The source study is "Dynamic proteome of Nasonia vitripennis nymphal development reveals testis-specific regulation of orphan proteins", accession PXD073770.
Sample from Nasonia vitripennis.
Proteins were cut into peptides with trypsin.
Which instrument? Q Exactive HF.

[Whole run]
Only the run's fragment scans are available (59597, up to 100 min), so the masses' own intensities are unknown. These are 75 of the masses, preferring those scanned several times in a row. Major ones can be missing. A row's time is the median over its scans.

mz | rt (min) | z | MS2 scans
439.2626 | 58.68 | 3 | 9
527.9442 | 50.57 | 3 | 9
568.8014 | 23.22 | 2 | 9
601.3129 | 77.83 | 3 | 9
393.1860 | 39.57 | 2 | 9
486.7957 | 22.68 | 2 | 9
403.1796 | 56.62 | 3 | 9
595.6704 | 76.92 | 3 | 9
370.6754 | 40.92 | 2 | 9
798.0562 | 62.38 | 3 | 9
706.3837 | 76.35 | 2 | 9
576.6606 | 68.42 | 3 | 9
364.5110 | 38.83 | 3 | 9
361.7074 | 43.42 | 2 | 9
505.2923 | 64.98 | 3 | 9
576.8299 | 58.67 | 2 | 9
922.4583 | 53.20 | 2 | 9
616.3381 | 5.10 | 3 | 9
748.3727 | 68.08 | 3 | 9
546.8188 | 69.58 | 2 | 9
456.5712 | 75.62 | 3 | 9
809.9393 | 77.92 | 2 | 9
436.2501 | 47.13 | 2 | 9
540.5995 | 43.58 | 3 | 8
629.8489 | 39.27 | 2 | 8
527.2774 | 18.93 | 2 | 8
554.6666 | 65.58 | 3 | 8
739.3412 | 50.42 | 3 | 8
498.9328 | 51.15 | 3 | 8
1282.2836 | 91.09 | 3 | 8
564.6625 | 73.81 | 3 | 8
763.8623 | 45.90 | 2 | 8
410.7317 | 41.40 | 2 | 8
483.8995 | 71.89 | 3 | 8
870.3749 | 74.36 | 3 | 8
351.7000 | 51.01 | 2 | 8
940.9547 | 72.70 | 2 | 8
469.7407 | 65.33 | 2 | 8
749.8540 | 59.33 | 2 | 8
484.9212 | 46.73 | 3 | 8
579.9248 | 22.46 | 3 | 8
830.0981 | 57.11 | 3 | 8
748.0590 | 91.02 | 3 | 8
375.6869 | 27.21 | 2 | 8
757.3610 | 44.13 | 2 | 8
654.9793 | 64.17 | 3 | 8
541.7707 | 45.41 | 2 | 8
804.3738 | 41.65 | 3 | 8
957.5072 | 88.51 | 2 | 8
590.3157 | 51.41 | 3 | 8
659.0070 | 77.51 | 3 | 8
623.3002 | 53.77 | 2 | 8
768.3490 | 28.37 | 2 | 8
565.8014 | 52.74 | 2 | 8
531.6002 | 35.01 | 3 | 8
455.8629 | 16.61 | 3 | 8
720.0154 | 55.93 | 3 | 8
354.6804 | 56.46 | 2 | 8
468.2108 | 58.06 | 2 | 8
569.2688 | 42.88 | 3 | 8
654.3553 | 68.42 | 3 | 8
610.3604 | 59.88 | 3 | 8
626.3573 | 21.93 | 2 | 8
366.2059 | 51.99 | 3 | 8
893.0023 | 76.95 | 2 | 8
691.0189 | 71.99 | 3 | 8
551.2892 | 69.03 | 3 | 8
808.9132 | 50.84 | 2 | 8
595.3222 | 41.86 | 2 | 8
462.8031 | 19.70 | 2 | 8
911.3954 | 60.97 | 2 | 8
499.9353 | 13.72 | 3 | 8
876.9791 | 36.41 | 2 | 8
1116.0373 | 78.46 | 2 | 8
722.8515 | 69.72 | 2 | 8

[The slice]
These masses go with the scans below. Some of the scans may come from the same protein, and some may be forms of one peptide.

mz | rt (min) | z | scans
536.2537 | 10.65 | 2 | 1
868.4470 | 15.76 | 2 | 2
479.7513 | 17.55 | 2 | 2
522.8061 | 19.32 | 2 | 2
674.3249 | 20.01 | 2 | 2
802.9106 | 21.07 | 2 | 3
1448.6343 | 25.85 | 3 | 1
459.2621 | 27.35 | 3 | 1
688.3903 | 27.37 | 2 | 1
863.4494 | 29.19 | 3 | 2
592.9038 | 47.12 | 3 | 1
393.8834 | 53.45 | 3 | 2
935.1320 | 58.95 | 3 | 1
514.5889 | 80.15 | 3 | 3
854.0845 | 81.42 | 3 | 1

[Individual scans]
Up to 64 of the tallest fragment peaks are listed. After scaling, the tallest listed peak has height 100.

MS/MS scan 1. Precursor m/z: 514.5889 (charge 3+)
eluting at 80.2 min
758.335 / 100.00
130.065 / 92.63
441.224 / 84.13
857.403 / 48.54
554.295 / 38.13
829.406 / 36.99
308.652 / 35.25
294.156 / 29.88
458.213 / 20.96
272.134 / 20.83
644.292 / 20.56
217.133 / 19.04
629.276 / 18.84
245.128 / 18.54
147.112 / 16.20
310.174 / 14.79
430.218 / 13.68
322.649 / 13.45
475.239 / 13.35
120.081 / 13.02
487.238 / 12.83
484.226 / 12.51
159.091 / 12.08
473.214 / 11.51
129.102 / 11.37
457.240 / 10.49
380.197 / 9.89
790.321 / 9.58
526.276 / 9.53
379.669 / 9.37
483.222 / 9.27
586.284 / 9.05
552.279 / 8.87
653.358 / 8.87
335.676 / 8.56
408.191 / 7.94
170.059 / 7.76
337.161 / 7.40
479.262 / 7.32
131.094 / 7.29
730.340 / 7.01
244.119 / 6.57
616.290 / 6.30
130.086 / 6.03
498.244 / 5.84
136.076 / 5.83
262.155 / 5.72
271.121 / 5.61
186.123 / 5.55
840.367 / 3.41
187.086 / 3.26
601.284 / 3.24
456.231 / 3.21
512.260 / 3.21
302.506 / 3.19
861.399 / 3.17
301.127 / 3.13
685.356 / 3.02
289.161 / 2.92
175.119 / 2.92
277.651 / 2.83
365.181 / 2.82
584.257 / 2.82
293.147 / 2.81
Peak identities: 147.112 y(1) | 586.284 y(4) | 685.356 y(5) | 457.240 y(7)++ | 629.276 b(5) | 857.403 b(7) | 552.279 b(9)++ | 129.102 y(1)-H2O | 130.086 y(1)-NH3 | 120.081 b(2)-H2O++ | 840.367 b(7)-NH3 | 829.406 a(7) | 136.076 immonium Y
Potential peptides:
* KQEENLDVFYEK 90%
Source protein: Uncharacterized protein (A0A7M7QRI1)

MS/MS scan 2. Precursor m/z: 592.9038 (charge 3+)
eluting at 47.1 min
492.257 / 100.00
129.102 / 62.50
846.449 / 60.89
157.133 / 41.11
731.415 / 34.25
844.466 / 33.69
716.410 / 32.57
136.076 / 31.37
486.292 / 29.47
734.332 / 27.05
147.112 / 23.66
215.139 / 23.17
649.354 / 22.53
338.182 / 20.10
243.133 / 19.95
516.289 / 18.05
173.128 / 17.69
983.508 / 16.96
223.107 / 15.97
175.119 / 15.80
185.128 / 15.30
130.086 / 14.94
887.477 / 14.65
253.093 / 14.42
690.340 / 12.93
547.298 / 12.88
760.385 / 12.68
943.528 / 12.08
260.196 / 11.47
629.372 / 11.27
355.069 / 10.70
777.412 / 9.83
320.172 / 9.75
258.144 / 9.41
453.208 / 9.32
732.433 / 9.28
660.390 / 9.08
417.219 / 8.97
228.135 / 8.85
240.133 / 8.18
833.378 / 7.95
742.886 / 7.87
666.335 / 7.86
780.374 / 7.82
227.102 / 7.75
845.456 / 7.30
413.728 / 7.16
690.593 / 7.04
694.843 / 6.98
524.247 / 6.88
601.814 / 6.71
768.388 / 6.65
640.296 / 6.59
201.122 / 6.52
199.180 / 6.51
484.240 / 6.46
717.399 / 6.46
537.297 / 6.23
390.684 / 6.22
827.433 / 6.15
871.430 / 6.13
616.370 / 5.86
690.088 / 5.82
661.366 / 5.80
Peak identities: nothing assigned
Potential peptides: unknown

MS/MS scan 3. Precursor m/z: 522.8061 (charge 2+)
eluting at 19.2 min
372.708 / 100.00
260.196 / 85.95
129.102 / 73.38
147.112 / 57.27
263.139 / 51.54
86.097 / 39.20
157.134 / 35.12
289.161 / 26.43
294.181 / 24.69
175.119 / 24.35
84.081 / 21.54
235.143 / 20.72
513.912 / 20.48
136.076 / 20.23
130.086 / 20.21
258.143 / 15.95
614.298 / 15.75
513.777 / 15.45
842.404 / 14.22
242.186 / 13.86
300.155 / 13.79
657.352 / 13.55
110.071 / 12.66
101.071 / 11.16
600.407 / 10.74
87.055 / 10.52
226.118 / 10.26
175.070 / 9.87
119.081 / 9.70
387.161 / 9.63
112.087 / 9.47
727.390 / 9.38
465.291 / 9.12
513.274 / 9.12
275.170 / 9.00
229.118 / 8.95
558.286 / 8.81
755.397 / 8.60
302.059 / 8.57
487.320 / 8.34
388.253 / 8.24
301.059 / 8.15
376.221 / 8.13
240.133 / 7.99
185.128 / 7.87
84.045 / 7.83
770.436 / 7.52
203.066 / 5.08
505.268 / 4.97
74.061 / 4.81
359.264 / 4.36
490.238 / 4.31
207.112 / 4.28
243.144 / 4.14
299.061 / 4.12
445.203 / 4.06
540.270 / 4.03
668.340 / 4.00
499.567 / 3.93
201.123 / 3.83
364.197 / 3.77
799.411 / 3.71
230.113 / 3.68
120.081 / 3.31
Peak identities: 147.112 y(1) | 275.170 y(2) | 388.253 y(3) | 487.320 y(4) | 600.407 y(5) | 465.291 y(8)++ | 203.066 b(2) | 445.203 b(4) | 558.286 b(5) | 657.352 b(6) | 770.436 b(7) | 129.102 y(1)-H2O | 130.086 y(1)-NH3 | 258.143 y(2)-NH3 | 540.270 b(5)-H2O | 175.070 a(2) | 84.045 immonium Q-NH3 | 84.081 immonium K-NH3 | 86.097 immonium L/I | 87.055 immonium N | 101.071 immonium Q
Potential peptides:
* DSNKIVIQK 99%
Source protein: DRBM domain-containing protein (A0A7M7R2M7)

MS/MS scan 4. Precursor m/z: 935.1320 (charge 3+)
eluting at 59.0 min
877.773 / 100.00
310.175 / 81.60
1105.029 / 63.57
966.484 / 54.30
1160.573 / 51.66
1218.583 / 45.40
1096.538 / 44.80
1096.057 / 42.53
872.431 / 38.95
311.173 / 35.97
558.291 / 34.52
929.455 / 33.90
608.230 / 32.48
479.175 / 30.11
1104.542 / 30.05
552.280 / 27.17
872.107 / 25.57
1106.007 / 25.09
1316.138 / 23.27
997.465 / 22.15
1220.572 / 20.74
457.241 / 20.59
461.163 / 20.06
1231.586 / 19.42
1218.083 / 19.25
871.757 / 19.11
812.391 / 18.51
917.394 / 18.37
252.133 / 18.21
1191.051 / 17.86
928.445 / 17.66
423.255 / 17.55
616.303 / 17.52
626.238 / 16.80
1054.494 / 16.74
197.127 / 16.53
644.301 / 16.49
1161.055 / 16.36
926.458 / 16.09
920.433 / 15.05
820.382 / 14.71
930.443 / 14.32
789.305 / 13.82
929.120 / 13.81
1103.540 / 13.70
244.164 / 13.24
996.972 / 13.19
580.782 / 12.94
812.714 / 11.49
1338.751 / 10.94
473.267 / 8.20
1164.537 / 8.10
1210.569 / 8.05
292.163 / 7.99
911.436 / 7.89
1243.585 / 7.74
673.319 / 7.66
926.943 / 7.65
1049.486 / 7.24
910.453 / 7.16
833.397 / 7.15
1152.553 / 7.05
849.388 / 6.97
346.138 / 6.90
Peak identities: 310.175 y(2) | 423.255 y(3) | 966.484 y(9) | 1103.540 y(10) | 552.280 y(10)++ | 1160.573 y(11) | 580.782 y(11)++ | 1231.586 y(12) | 616.303 y(12)++ | 928.445 y(17)++ | 996.972 y(18)++ | 1104.542 y(20)++ | 1161.055 y(21)++ | 1218.083 y(22)++ | 1316.138 y(24)++ | 673.319 b(12)++ | 1191.051 b(23)++ | 292.163 y(2)-H2O | 1152.553 y(21)-NH3++ | 252.133 b(3)-H2O | 910.453 b(17)-H2O++ | 929.120 prec-H2O+++ | 929.455 prec-NH3+++ | 1218.583 y(22)++ isotope
Potential peptides:
* ATPVNLTNHSYFNLAGHGTNAAEIYK 99%
Source protein: Aldose 1-epimerase (100118860, A0A7M7H7T3)

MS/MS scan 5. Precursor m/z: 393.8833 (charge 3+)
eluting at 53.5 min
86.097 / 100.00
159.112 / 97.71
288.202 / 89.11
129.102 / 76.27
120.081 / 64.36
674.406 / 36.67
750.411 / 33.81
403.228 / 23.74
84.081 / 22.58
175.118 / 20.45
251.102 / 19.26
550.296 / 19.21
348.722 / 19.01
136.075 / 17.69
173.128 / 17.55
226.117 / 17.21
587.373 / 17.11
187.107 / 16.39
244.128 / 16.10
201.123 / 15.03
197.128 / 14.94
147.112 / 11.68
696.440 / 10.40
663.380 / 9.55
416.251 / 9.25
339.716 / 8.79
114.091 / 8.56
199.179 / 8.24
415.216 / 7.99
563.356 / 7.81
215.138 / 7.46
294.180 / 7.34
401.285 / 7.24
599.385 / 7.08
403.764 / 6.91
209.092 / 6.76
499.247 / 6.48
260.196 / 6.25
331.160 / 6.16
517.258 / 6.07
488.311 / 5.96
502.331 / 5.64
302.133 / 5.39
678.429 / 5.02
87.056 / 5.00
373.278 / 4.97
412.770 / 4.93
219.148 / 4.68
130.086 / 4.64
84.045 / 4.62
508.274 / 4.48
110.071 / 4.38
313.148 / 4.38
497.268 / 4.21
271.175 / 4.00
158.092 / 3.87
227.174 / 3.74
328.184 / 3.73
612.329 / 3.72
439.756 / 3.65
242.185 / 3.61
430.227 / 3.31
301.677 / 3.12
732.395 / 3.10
Peak identities: 175.118 y(1) | 288.202 y(2) | 403.228 y(3) | 550.296 y(4) | 663.380 y(5) | 750.411 y(6) | 439.756 y(7)++ | 497.268 y(8)++ | 187.107 b(2) | 302.133 b(3) | 430.227 b(4) | 517.258 b(5) | 158.092 y(1)-NH3 | 271.175 y(2)-NH3 | 732.395 y(6)-H2O | 499.247 b(5)-H2O | 612.329 b(6)-H2O | 159.112 a(2) | 173.128 SI-CO internal | 201.123 SI internal | 244.128 DK internal | 313.148 DKS-H2O internal | 331.160 DKS internal | 84.081 immonium K-NH3 | 86.097 immonium L/I | 120.081 immonium F
Potential peptides:
* SVDKSIFDLR 99%
Source protein: Aldose 1-epimerase (100118860, A0A7M7H7T3)

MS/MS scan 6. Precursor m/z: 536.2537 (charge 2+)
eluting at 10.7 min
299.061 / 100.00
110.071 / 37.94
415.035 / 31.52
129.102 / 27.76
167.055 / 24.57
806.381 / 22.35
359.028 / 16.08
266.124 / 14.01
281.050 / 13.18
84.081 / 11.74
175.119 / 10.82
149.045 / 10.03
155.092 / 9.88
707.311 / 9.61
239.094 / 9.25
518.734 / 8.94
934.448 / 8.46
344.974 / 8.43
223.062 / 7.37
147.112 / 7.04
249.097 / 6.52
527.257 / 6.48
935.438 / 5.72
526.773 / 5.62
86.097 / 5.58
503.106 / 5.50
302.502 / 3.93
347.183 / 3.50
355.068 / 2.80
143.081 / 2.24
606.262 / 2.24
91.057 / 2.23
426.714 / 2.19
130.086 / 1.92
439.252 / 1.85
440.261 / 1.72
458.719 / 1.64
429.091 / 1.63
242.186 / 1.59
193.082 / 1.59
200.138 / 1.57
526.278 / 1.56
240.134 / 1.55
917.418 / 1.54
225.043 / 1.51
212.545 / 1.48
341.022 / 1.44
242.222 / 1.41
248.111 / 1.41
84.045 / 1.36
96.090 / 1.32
Peak identities: 175.119 y(1) | 606.262 y(5) | 707.311 y(6) | 806.381 y(7) | 934.448 y(8) | 266.124 b(2) | 917.418 y(8)-NH3 | 458.719 y(8)-H2O++ | 248.111 b(2)-H2O | 249.097 b(2)-NH3 | 347.183 b(3)-H2O | 84.045 immonium Q-NH3 | 110.071 immonium H
Potential peptides:
* HQVTMNADR 99%
Source protein: Aldose 1-epimerase (100118860, A0A7M7H7T3)

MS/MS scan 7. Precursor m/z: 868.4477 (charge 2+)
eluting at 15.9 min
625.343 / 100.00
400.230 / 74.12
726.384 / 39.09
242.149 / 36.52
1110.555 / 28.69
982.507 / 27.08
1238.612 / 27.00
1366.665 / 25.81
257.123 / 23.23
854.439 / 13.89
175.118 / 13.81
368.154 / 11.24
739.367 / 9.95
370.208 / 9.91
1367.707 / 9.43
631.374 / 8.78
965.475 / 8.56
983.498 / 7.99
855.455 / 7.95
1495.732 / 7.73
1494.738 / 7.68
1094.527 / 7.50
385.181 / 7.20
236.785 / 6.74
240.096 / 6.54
Peak identities: 175.118 y(1) | 400.230 y(3) | 625.343 y(5) | 726.384 y(6) | 854.439 y(7) | 982.507 y(8) | 1110.555 y(9) | 1238.612 y(10) | 1366.665 y(11) | 1494.738 y(12) | 242.149 b(2) | 370.208 b(3) | 965.475 y(8)-NH3 | 739.367 y(12)-NH3++ | 1094.527 b(9)-NH3 | 257.123 QQ internal | 385.181 QQQ internal | 1495.732 y(12) isotope
Potential peptides:
* LQQQQQQQTPQPQR 99%
Source protein: DRBM domain-containing protein (A0A7M7R2M7)

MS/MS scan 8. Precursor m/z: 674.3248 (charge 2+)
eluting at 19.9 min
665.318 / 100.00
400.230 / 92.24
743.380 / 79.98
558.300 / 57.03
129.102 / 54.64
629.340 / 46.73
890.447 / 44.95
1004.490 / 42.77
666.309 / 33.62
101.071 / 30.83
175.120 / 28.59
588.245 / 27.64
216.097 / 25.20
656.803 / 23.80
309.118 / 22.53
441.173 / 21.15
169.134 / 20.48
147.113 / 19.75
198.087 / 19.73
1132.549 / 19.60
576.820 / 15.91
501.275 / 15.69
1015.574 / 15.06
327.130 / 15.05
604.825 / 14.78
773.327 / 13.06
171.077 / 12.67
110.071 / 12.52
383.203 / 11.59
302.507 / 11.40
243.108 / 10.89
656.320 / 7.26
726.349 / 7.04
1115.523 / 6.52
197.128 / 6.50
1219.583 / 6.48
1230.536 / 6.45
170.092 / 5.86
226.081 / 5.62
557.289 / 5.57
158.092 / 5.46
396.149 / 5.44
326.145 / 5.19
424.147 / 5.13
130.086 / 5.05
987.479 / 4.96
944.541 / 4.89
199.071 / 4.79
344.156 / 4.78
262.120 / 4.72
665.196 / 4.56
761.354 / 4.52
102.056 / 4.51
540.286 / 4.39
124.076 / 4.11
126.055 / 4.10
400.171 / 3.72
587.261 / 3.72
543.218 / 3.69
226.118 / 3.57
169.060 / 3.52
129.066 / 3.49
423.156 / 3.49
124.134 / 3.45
Peak identities: 175.120 y(1) | 400.230 y(3) | 501.275 y(4) | 558.300 y(5) | 629.340 y(6) | 743.380 y(7) | 890.447 y(8) | 1004.490 y(9) | 1132.549 y(10) | 1219.583 y(11) | 216.097 b(2) | 344.156 b(3) | 158.092 y(1)-NH3 | 383.203 y(3)-NH3 | 540.286 y(5)-H2O | 726.349 y(7)-NH3 | 1115.523 y(10)-NH3 | 198.087 b(2)-H2O | 199.071 b(2)-NH3 | 326.145 b(3)-H2O | 327.130 b(3)-NH3 | 441.173 b(4)-NH3 | 587.261 b(5)-H2O | 588.245 b(5)-NH3 | 773.327 b(7)-NH3 | 101.071 a(1) | 665.318 prec-H2O++ | 129.066 AG internal | 226.118 PQ internal | 243.108 QN internal | 262.120 NF internal
Potential peptides:
* QSQNFNAGTPQR 99%
Source protein: DRBM domain-containing protein (A0A7M7R2M7)

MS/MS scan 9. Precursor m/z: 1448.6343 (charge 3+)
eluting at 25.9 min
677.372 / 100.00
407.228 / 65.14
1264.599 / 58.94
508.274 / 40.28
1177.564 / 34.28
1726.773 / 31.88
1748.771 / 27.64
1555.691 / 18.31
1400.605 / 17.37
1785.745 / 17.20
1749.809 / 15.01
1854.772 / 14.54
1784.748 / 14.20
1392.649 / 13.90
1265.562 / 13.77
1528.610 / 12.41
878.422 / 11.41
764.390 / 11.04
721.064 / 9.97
Peak identities: 407.228 y(3) | 508.274 y(4) | 764.390 y(6) | 878.422 y(7) | 1177.564 y(10) | 1264.599 y(11) | 1392.649 y(12) | 1555.691 y(13) | 1726.773 y(15) | 1785.745 b(16) | 1854.772 b(34)++
Potential peptides:
* N(+0.98)QGGGSSQQQHYQQQQGGQGYNQQGNYQSGNQNQQTPYK 25%
* NQGGGSSQQQHYQQQQGGQGYNQQGNYQSGNQNQQTPYK via the M+1 peak 25%
* NQGGGSSQQQHYQQQQGGQGYN(+0.98)QQGNYQSGNQNQQTPYK 10%
* NQGGGSSQQQHYQQQQ(+0.98)GGQGYNQQGNYQSGNQNQQTPYK 5%
Deamidation and a 13C precursor both add about 1 Da.
Source protein: DRBM domain-containing protein (A0A7M7R2M7), if the peptide is right

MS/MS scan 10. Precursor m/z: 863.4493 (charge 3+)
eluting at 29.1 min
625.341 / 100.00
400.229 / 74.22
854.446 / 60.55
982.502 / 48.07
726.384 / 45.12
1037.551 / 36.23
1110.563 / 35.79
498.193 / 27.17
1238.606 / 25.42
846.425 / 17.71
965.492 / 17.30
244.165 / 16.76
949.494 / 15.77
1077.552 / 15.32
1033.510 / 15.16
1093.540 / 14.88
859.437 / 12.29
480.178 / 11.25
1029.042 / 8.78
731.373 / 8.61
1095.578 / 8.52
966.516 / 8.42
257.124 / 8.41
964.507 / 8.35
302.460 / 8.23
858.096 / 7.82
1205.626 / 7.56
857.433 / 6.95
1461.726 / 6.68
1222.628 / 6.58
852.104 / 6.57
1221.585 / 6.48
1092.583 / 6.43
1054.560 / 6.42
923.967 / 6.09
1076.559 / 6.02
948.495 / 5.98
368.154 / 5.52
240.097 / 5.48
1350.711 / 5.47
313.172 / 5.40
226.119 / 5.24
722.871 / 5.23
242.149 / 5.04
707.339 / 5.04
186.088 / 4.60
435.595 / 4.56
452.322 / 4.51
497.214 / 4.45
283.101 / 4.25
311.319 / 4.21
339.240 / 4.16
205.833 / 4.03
Compared with scan 7, this peptide measures about 852.45 Da heavier. Recurring here: scan 7's y(3), y(5), y(6), y(7), y(8), y(9) and y(10).
Peak identities: 400.229 y(3) | 625.341 y(5) | 313.172 y(5)++ | 726.384 y(6) | 854.446 y(7) | 982.502 y(8) | 1110.563 y(9) | 1238.606 y(10) | 1037.551 y(17)++ | 186.088 b(2) | 1350.711 b(12) | 964.507 y(8)-H2O | 965.492 y(8)-NH3 | 1093.540 y(9)-NH3 | 1221.585 y(10)-NH3 | 923.967 y(15)-NH3++ | 1029.042 y(17)-NH3++ | 283.101 b(3)-NH3 | 497.214 b(5)-H2O | 498.193 b(5)-NH3 | 707.339 b(7)-H2O | 949.494 b(9)-NH3 | 1077.552 b(10)-NH3 | 1205.626 b(11)-NH3 | 1461.726 b(13)-NH3 | 731.373 b(13)-NH3++ | 859.437 b(15)-NH3++ | 857.433 prec-H2O+++ | 226.119 PQ internal | 242.149 LQ internal | 257.124 QQ internal | 339.240 PLK internal | 452.322 PLKL internal
Potential peptides:
* QGNNTPLKLQQQQQQQTPQPQR 90%
Source protein: DRBM domain-containing protein (A0A7M7R2M7)

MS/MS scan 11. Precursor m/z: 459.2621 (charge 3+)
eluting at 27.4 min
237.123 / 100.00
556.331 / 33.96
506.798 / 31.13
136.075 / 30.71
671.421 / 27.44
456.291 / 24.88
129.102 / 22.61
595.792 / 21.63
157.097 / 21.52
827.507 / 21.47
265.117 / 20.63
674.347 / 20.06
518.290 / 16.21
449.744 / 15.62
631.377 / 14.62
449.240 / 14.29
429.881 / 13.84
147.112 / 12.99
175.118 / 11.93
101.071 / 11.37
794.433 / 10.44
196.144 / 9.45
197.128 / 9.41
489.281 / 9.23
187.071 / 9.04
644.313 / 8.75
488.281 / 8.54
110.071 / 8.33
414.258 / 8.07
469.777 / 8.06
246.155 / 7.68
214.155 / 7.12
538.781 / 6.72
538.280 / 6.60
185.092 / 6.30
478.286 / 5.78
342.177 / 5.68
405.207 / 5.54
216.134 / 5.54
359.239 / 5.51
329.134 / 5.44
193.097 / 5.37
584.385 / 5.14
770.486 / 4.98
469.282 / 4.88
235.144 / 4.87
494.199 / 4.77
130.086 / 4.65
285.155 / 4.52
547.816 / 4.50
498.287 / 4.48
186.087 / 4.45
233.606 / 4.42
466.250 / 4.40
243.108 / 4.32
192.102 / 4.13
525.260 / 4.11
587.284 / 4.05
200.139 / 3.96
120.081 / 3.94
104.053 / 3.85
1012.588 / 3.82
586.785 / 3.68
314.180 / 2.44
Peak identities: 175.118 y(1) | 246.155 y(2) | 359.239 y(3) | 456.291 y(4) | 584.385 y(5) | 671.421 y(6) | 770.486 y(7) | 827.507 y(8) | 414.258 y(8)++ | 478.286 y(9)++ | 1012.588 y(10) | 506.798 y(10)++ | 556.331 y(11)++ | 265.117 b(2) | 469.282 y(9)-H2O++ | 469.777 y(9)-NH3++ | 498.287 y(10)-NH3++ | 547.816 y(11)-NH3++ | 237.123 a(2) | 129.102 VG-CO internal | 157.097 VG internal | 186.087 GQ internal | 216.134 SK internal | 243.108 GQG internal | 285.155 VGQ internal | 342.177 VGQG internal | 101.071 immonium Q | 136.075 immonium Y
Potential peptides:
* TYVGQGVSKPLAR 99%
Source protein: DRBM domain-containing protein (A0A7M7R2M7)
Further peaks fit a co-eluting peptide: SPDGSHYILNGSK [z=3] - 147.112 y(1) | 185.092 b(2) | 405.207 y(4) | 518.290 y(5) | 631.377 y(6) | 794.433 y(7)

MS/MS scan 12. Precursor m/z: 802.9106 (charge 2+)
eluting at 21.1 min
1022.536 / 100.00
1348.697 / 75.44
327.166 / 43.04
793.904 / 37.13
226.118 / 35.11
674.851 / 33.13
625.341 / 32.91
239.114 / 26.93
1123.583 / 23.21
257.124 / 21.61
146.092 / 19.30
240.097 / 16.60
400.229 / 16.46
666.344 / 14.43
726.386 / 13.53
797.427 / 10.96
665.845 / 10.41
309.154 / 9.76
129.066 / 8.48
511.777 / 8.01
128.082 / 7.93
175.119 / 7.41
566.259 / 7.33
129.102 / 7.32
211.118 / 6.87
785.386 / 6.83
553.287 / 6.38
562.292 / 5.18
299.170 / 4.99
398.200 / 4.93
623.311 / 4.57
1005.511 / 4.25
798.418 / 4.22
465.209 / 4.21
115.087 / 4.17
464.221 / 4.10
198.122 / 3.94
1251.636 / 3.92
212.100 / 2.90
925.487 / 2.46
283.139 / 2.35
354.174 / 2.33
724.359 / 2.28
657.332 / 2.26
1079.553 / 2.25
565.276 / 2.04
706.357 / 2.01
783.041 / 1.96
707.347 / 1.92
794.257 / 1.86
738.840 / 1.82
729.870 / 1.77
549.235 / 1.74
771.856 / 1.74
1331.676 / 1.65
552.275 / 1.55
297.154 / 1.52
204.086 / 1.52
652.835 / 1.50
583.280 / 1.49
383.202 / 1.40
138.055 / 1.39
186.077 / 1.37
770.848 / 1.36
Peak identities: 175.119 y(1) | 400.229 y(3) | 625.341 y(5) | 726.386 y(6) | 797.427 y(7) | 925.487 y(8) | 1022.536 y(9) | 511.777 y(9)++ | 1123.583 y(10) | 562.292 y(10)++ | 1251.636 y(11) | 1348.697 y(12) | 674.851 y(12)++ | 257.124 b(2) | 354.174 b(3) | 583.280 b(5) | 383.202 y(3)-NH3 | 1005.511 y(9)-NH3 | 553.287 y(10)-H2O++ | 1331.676 y(12)-NH3 | 665.845 y(12)-H2O++ | 666.344 y(12)-NH3++ | 729.870 y(13)-H2O++ | 239.114 b(2)-H2O | 240.097 b(2)-NH3 | 464.221 b(4)-H2O | 465.209 b(4)-NH3 | 565.276 b(5)-H2O | 566.259 b(5)-NH3 | 793.904 prec-H2O++ | 198.122 QP-CO internal | 226.118 QP internal | 297.154 PQA internal | 309.154 PQT-H2O internal | 327.166 PQT internal | 398.200 TPQA internal | 552.275 PQTPQ internal | 623.311 PQTPQA internal
Potential peptides:
* QQPQTPQATPQPQR 99%
Source protein: DRBM domain-containing protein (A0A7M7R2M7)

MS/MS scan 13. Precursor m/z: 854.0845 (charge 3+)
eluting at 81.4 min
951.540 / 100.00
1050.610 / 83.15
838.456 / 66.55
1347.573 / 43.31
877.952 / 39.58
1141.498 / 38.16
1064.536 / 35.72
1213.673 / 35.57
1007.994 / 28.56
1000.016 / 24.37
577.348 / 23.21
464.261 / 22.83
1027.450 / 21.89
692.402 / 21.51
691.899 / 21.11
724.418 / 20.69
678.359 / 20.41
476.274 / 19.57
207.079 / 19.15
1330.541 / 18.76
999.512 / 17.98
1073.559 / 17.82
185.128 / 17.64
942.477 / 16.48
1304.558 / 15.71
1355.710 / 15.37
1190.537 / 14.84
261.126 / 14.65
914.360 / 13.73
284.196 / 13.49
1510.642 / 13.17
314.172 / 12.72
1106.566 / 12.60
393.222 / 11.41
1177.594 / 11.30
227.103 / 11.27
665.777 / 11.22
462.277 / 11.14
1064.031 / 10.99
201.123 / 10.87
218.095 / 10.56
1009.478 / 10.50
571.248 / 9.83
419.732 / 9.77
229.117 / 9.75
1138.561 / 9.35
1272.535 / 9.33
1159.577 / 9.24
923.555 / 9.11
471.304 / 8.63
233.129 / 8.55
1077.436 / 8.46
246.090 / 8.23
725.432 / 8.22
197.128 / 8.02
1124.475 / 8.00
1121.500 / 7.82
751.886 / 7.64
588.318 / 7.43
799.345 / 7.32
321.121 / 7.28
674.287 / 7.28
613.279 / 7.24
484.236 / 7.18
Peak identities: 207.079 y(2) | 321.121 y(3) | 1347.573 y(12) | 674.287 y(12)++ | 1510.642 y(13) | 393.222 b(4) | 464.261 b(5) | 577.348 b(6) | 724.418 b(7) | 838.456 b(8) | 419.732 b(8)++ | 951.540 b(9) | 476.274 b(9)++ | 1050.610 b(10) | 1213.673 b(11) | 1064.031 b(19)++ | 1177.594 b(21)++ | 1330.541 y(12)-NH3 | 665.777 y(12)-NH3++ | 185.128 AL internal | 201.123 DL-CO internal | 218.095 NM-CO internal | 227.103 PE internal | 229.117 DL internal | 233.129 YP-CO internal | 246.090 NM internal | 261.126 YP internal | 613.279 PEEKE internal
Potential peptides:
* AALHALFNLVYPEEKEGEDLNMG 99%
Source protein: DRBM domain-containing protein (A0A7M7R2M7)

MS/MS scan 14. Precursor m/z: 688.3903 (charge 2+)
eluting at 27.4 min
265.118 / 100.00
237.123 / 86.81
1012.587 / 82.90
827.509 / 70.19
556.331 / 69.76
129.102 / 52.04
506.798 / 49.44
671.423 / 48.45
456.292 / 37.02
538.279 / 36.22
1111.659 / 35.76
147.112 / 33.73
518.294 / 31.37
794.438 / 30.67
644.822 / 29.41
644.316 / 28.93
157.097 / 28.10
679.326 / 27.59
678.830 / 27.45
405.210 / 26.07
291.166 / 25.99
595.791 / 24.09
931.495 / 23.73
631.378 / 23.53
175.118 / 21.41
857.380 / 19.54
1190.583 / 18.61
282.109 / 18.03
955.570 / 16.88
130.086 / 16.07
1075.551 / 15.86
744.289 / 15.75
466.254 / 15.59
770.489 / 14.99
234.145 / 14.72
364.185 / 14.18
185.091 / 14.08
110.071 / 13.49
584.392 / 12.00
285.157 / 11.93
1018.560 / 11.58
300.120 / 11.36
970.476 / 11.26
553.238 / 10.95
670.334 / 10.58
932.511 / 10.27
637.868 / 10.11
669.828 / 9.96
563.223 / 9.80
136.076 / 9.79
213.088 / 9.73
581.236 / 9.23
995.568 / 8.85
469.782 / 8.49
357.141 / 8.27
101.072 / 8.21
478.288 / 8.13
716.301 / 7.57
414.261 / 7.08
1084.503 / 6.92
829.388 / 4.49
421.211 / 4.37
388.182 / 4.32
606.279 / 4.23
The same neutral mass as scan 11, at another charge and at about the same time. The peaks in common include that scan's y(6), y(7), y(8), y(8)++, y(9)++, y(10), y(10)++ and y(11)++.
Peak identities: 175.118 y(1) | 456.292 y(4) | 584.392 y(5) | 671.423 y(6) | 770.489 y(7) | 827.509 y(8) | 414.261 y(8)++ | 955.570 y(9) | 478.288 y(9)++ | 1012.587 y(10) | 506.798 y(10)++ | 1111.659 y(11) | 556.331 y(11)++ | 637.868 y(12)++ | 265.118 b(2) | 364.185 b(3) | 421.211 b(4) | 606.279 b(6) | 469.782 y(9)-NH3++ | 995.568 y(10)-NH3 | 237.123 a(2) | 129.102 VG-CO internal | 157.097 VG internal | 285.157 VGQ internal | 101.072 immonium Q | 136.076 immonium Y
Potential peptides:
* TYVGQGVSKPLAR 99%
Source protein: DRBM domain-containing protein (A0A7M7R2M7)
Further peaks fit a co-eluting peptide: SPDGSHYILNGSK [z=2] - 147.112 y(1) | 185.091 b(2) | 234.145 y(2) | 291.166 y(3) | 300.120 b(3) | 357.141 b(4) | 405.210 y(4) | 518.294 y(5) | 631.378 y(6) | 794.438 y(7) | 857.380 b(8) | 931.495 y(8) | 1075.551 y(10) | 1084.503 b(10) | 1190.583 y(11)

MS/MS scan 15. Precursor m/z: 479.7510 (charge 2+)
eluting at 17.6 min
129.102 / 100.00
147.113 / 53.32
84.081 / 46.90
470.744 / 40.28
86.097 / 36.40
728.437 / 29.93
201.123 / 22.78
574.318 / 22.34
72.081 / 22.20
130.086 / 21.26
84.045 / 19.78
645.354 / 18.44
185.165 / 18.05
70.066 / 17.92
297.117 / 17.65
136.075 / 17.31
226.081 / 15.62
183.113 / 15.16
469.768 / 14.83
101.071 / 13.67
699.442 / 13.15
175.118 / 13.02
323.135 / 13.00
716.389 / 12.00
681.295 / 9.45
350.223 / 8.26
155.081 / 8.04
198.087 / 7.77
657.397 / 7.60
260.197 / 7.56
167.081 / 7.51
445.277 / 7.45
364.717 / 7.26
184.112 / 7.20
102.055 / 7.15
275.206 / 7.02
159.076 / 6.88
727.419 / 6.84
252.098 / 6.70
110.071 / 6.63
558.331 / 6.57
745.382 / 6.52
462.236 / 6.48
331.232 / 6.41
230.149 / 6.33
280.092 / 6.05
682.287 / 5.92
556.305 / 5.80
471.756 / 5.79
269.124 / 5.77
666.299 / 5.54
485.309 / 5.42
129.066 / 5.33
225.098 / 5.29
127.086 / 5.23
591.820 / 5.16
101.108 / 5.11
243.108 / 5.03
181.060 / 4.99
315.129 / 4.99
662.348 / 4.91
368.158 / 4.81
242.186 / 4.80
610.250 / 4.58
Peak identities: 147.113 y(1) | 260.197 y(2) | 331.232 y(3) | 445.277 y(4) | 574.318 y(5) | 645.354 y(6) | 716.389 y(7) | 243.108 b(2) | 129.102 y(1)-H2O | 130.086 y(1)-NH3 | 242.186 y(2)-H2O | 556.305 y(5)-H2O | 225.098 b(2)-H2O | 226.081 b(2)-NH3 | 297.117 b(3)-NH3 | 368.158 b(4)-NH3 | 610.250 b(6)-H2O | 681.295 b(7)-H2O | 101.071 a(1) | 470.744 prec-H2O++ | 315.129 AEN internal | 84.045 immonium E-H2O | 84.081 immonium K-NH3 | 86.097 immonium L/I | 101.108 immonium K | 102.055 immonium E
Potential peptides:
* QNAAENALK 99%
Source protein: DRBM domain-containing protein (A0A7M7R2M7)

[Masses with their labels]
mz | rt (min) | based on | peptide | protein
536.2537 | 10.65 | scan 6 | HQVTMNADR | Aldose 1-epimerase (A0A7M7H7T3)
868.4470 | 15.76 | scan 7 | LQQQQQQQTPQPQR | DRBM domain-containing protein (A0A7M7R2M7)
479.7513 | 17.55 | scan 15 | QNAAENALK | DRBM domain-containing protein (A0A7M7R2M7)
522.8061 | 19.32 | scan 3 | DSNKIVIQK | DRBM domain-containing protein (A0A7M7R2M7)
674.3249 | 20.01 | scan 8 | QSQNFNAGTPQR | DRBM domain-containing protein (A0A7M7R2M7)
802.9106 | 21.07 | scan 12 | QQPQTPQATPQPQR | DRBM domain-containing protein (A0A7M7R2M7)
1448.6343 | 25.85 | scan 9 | N(+0.98)QGGGSSQQQHYQQQQGGQGYNQQGNYQSGNQNQQTPYK (only a guess) | DRBM domain-containing protein (A0A7M7R2M7), if the peptide is right
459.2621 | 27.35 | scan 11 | TYVGQGVSKPLAR | DRBM domain-containing protein (A0A7M7R2M7)
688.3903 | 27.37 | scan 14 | TYVGQGVSKPLAR | DRBM domain-containing protein (A0A7M7R2M7)
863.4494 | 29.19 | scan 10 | QGNNTPLKLQQQQQQQTPQPQR | DRBM domain-containing protein (A0A7M7R2M7)
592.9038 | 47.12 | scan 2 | unlabelled | -
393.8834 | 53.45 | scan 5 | SVDKSIFDLR | Aldose 1-epimerase (A0A7M7H7T3)
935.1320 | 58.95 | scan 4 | ATPVNLTNHSYFNLAGHGTNAAEIYK | Aldose 1-epimerase (A0A7M7H7T3)
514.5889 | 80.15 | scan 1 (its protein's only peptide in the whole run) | KQEENLDVFYEK | Uncharacterized protein (A0A7M7QRI1) (rests on one peptide)
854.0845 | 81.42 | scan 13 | AALHALFNLVYPEEKEGEDLNMG | DRBM domain-containing protein (A0A7M7R2M7)

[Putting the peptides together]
- Scans 3, 7, 8, 10, 11, 12, 13, 14 and 15: 8 peptides of DRBM domain-containing protein (A0A7M7R2M7). These scans cover residues 7-18, 58-79, 98-111, 259-280, 370-378 and 444-466 of its 466 residues. Scan 9 may belong here too.
- Scans 4, 5 and 6: 3 peptides of Aldose 1-epimerase (100118860, A0A7M7H7T3). These scans cover residues 216-250 and 266-275 of its 400 residues.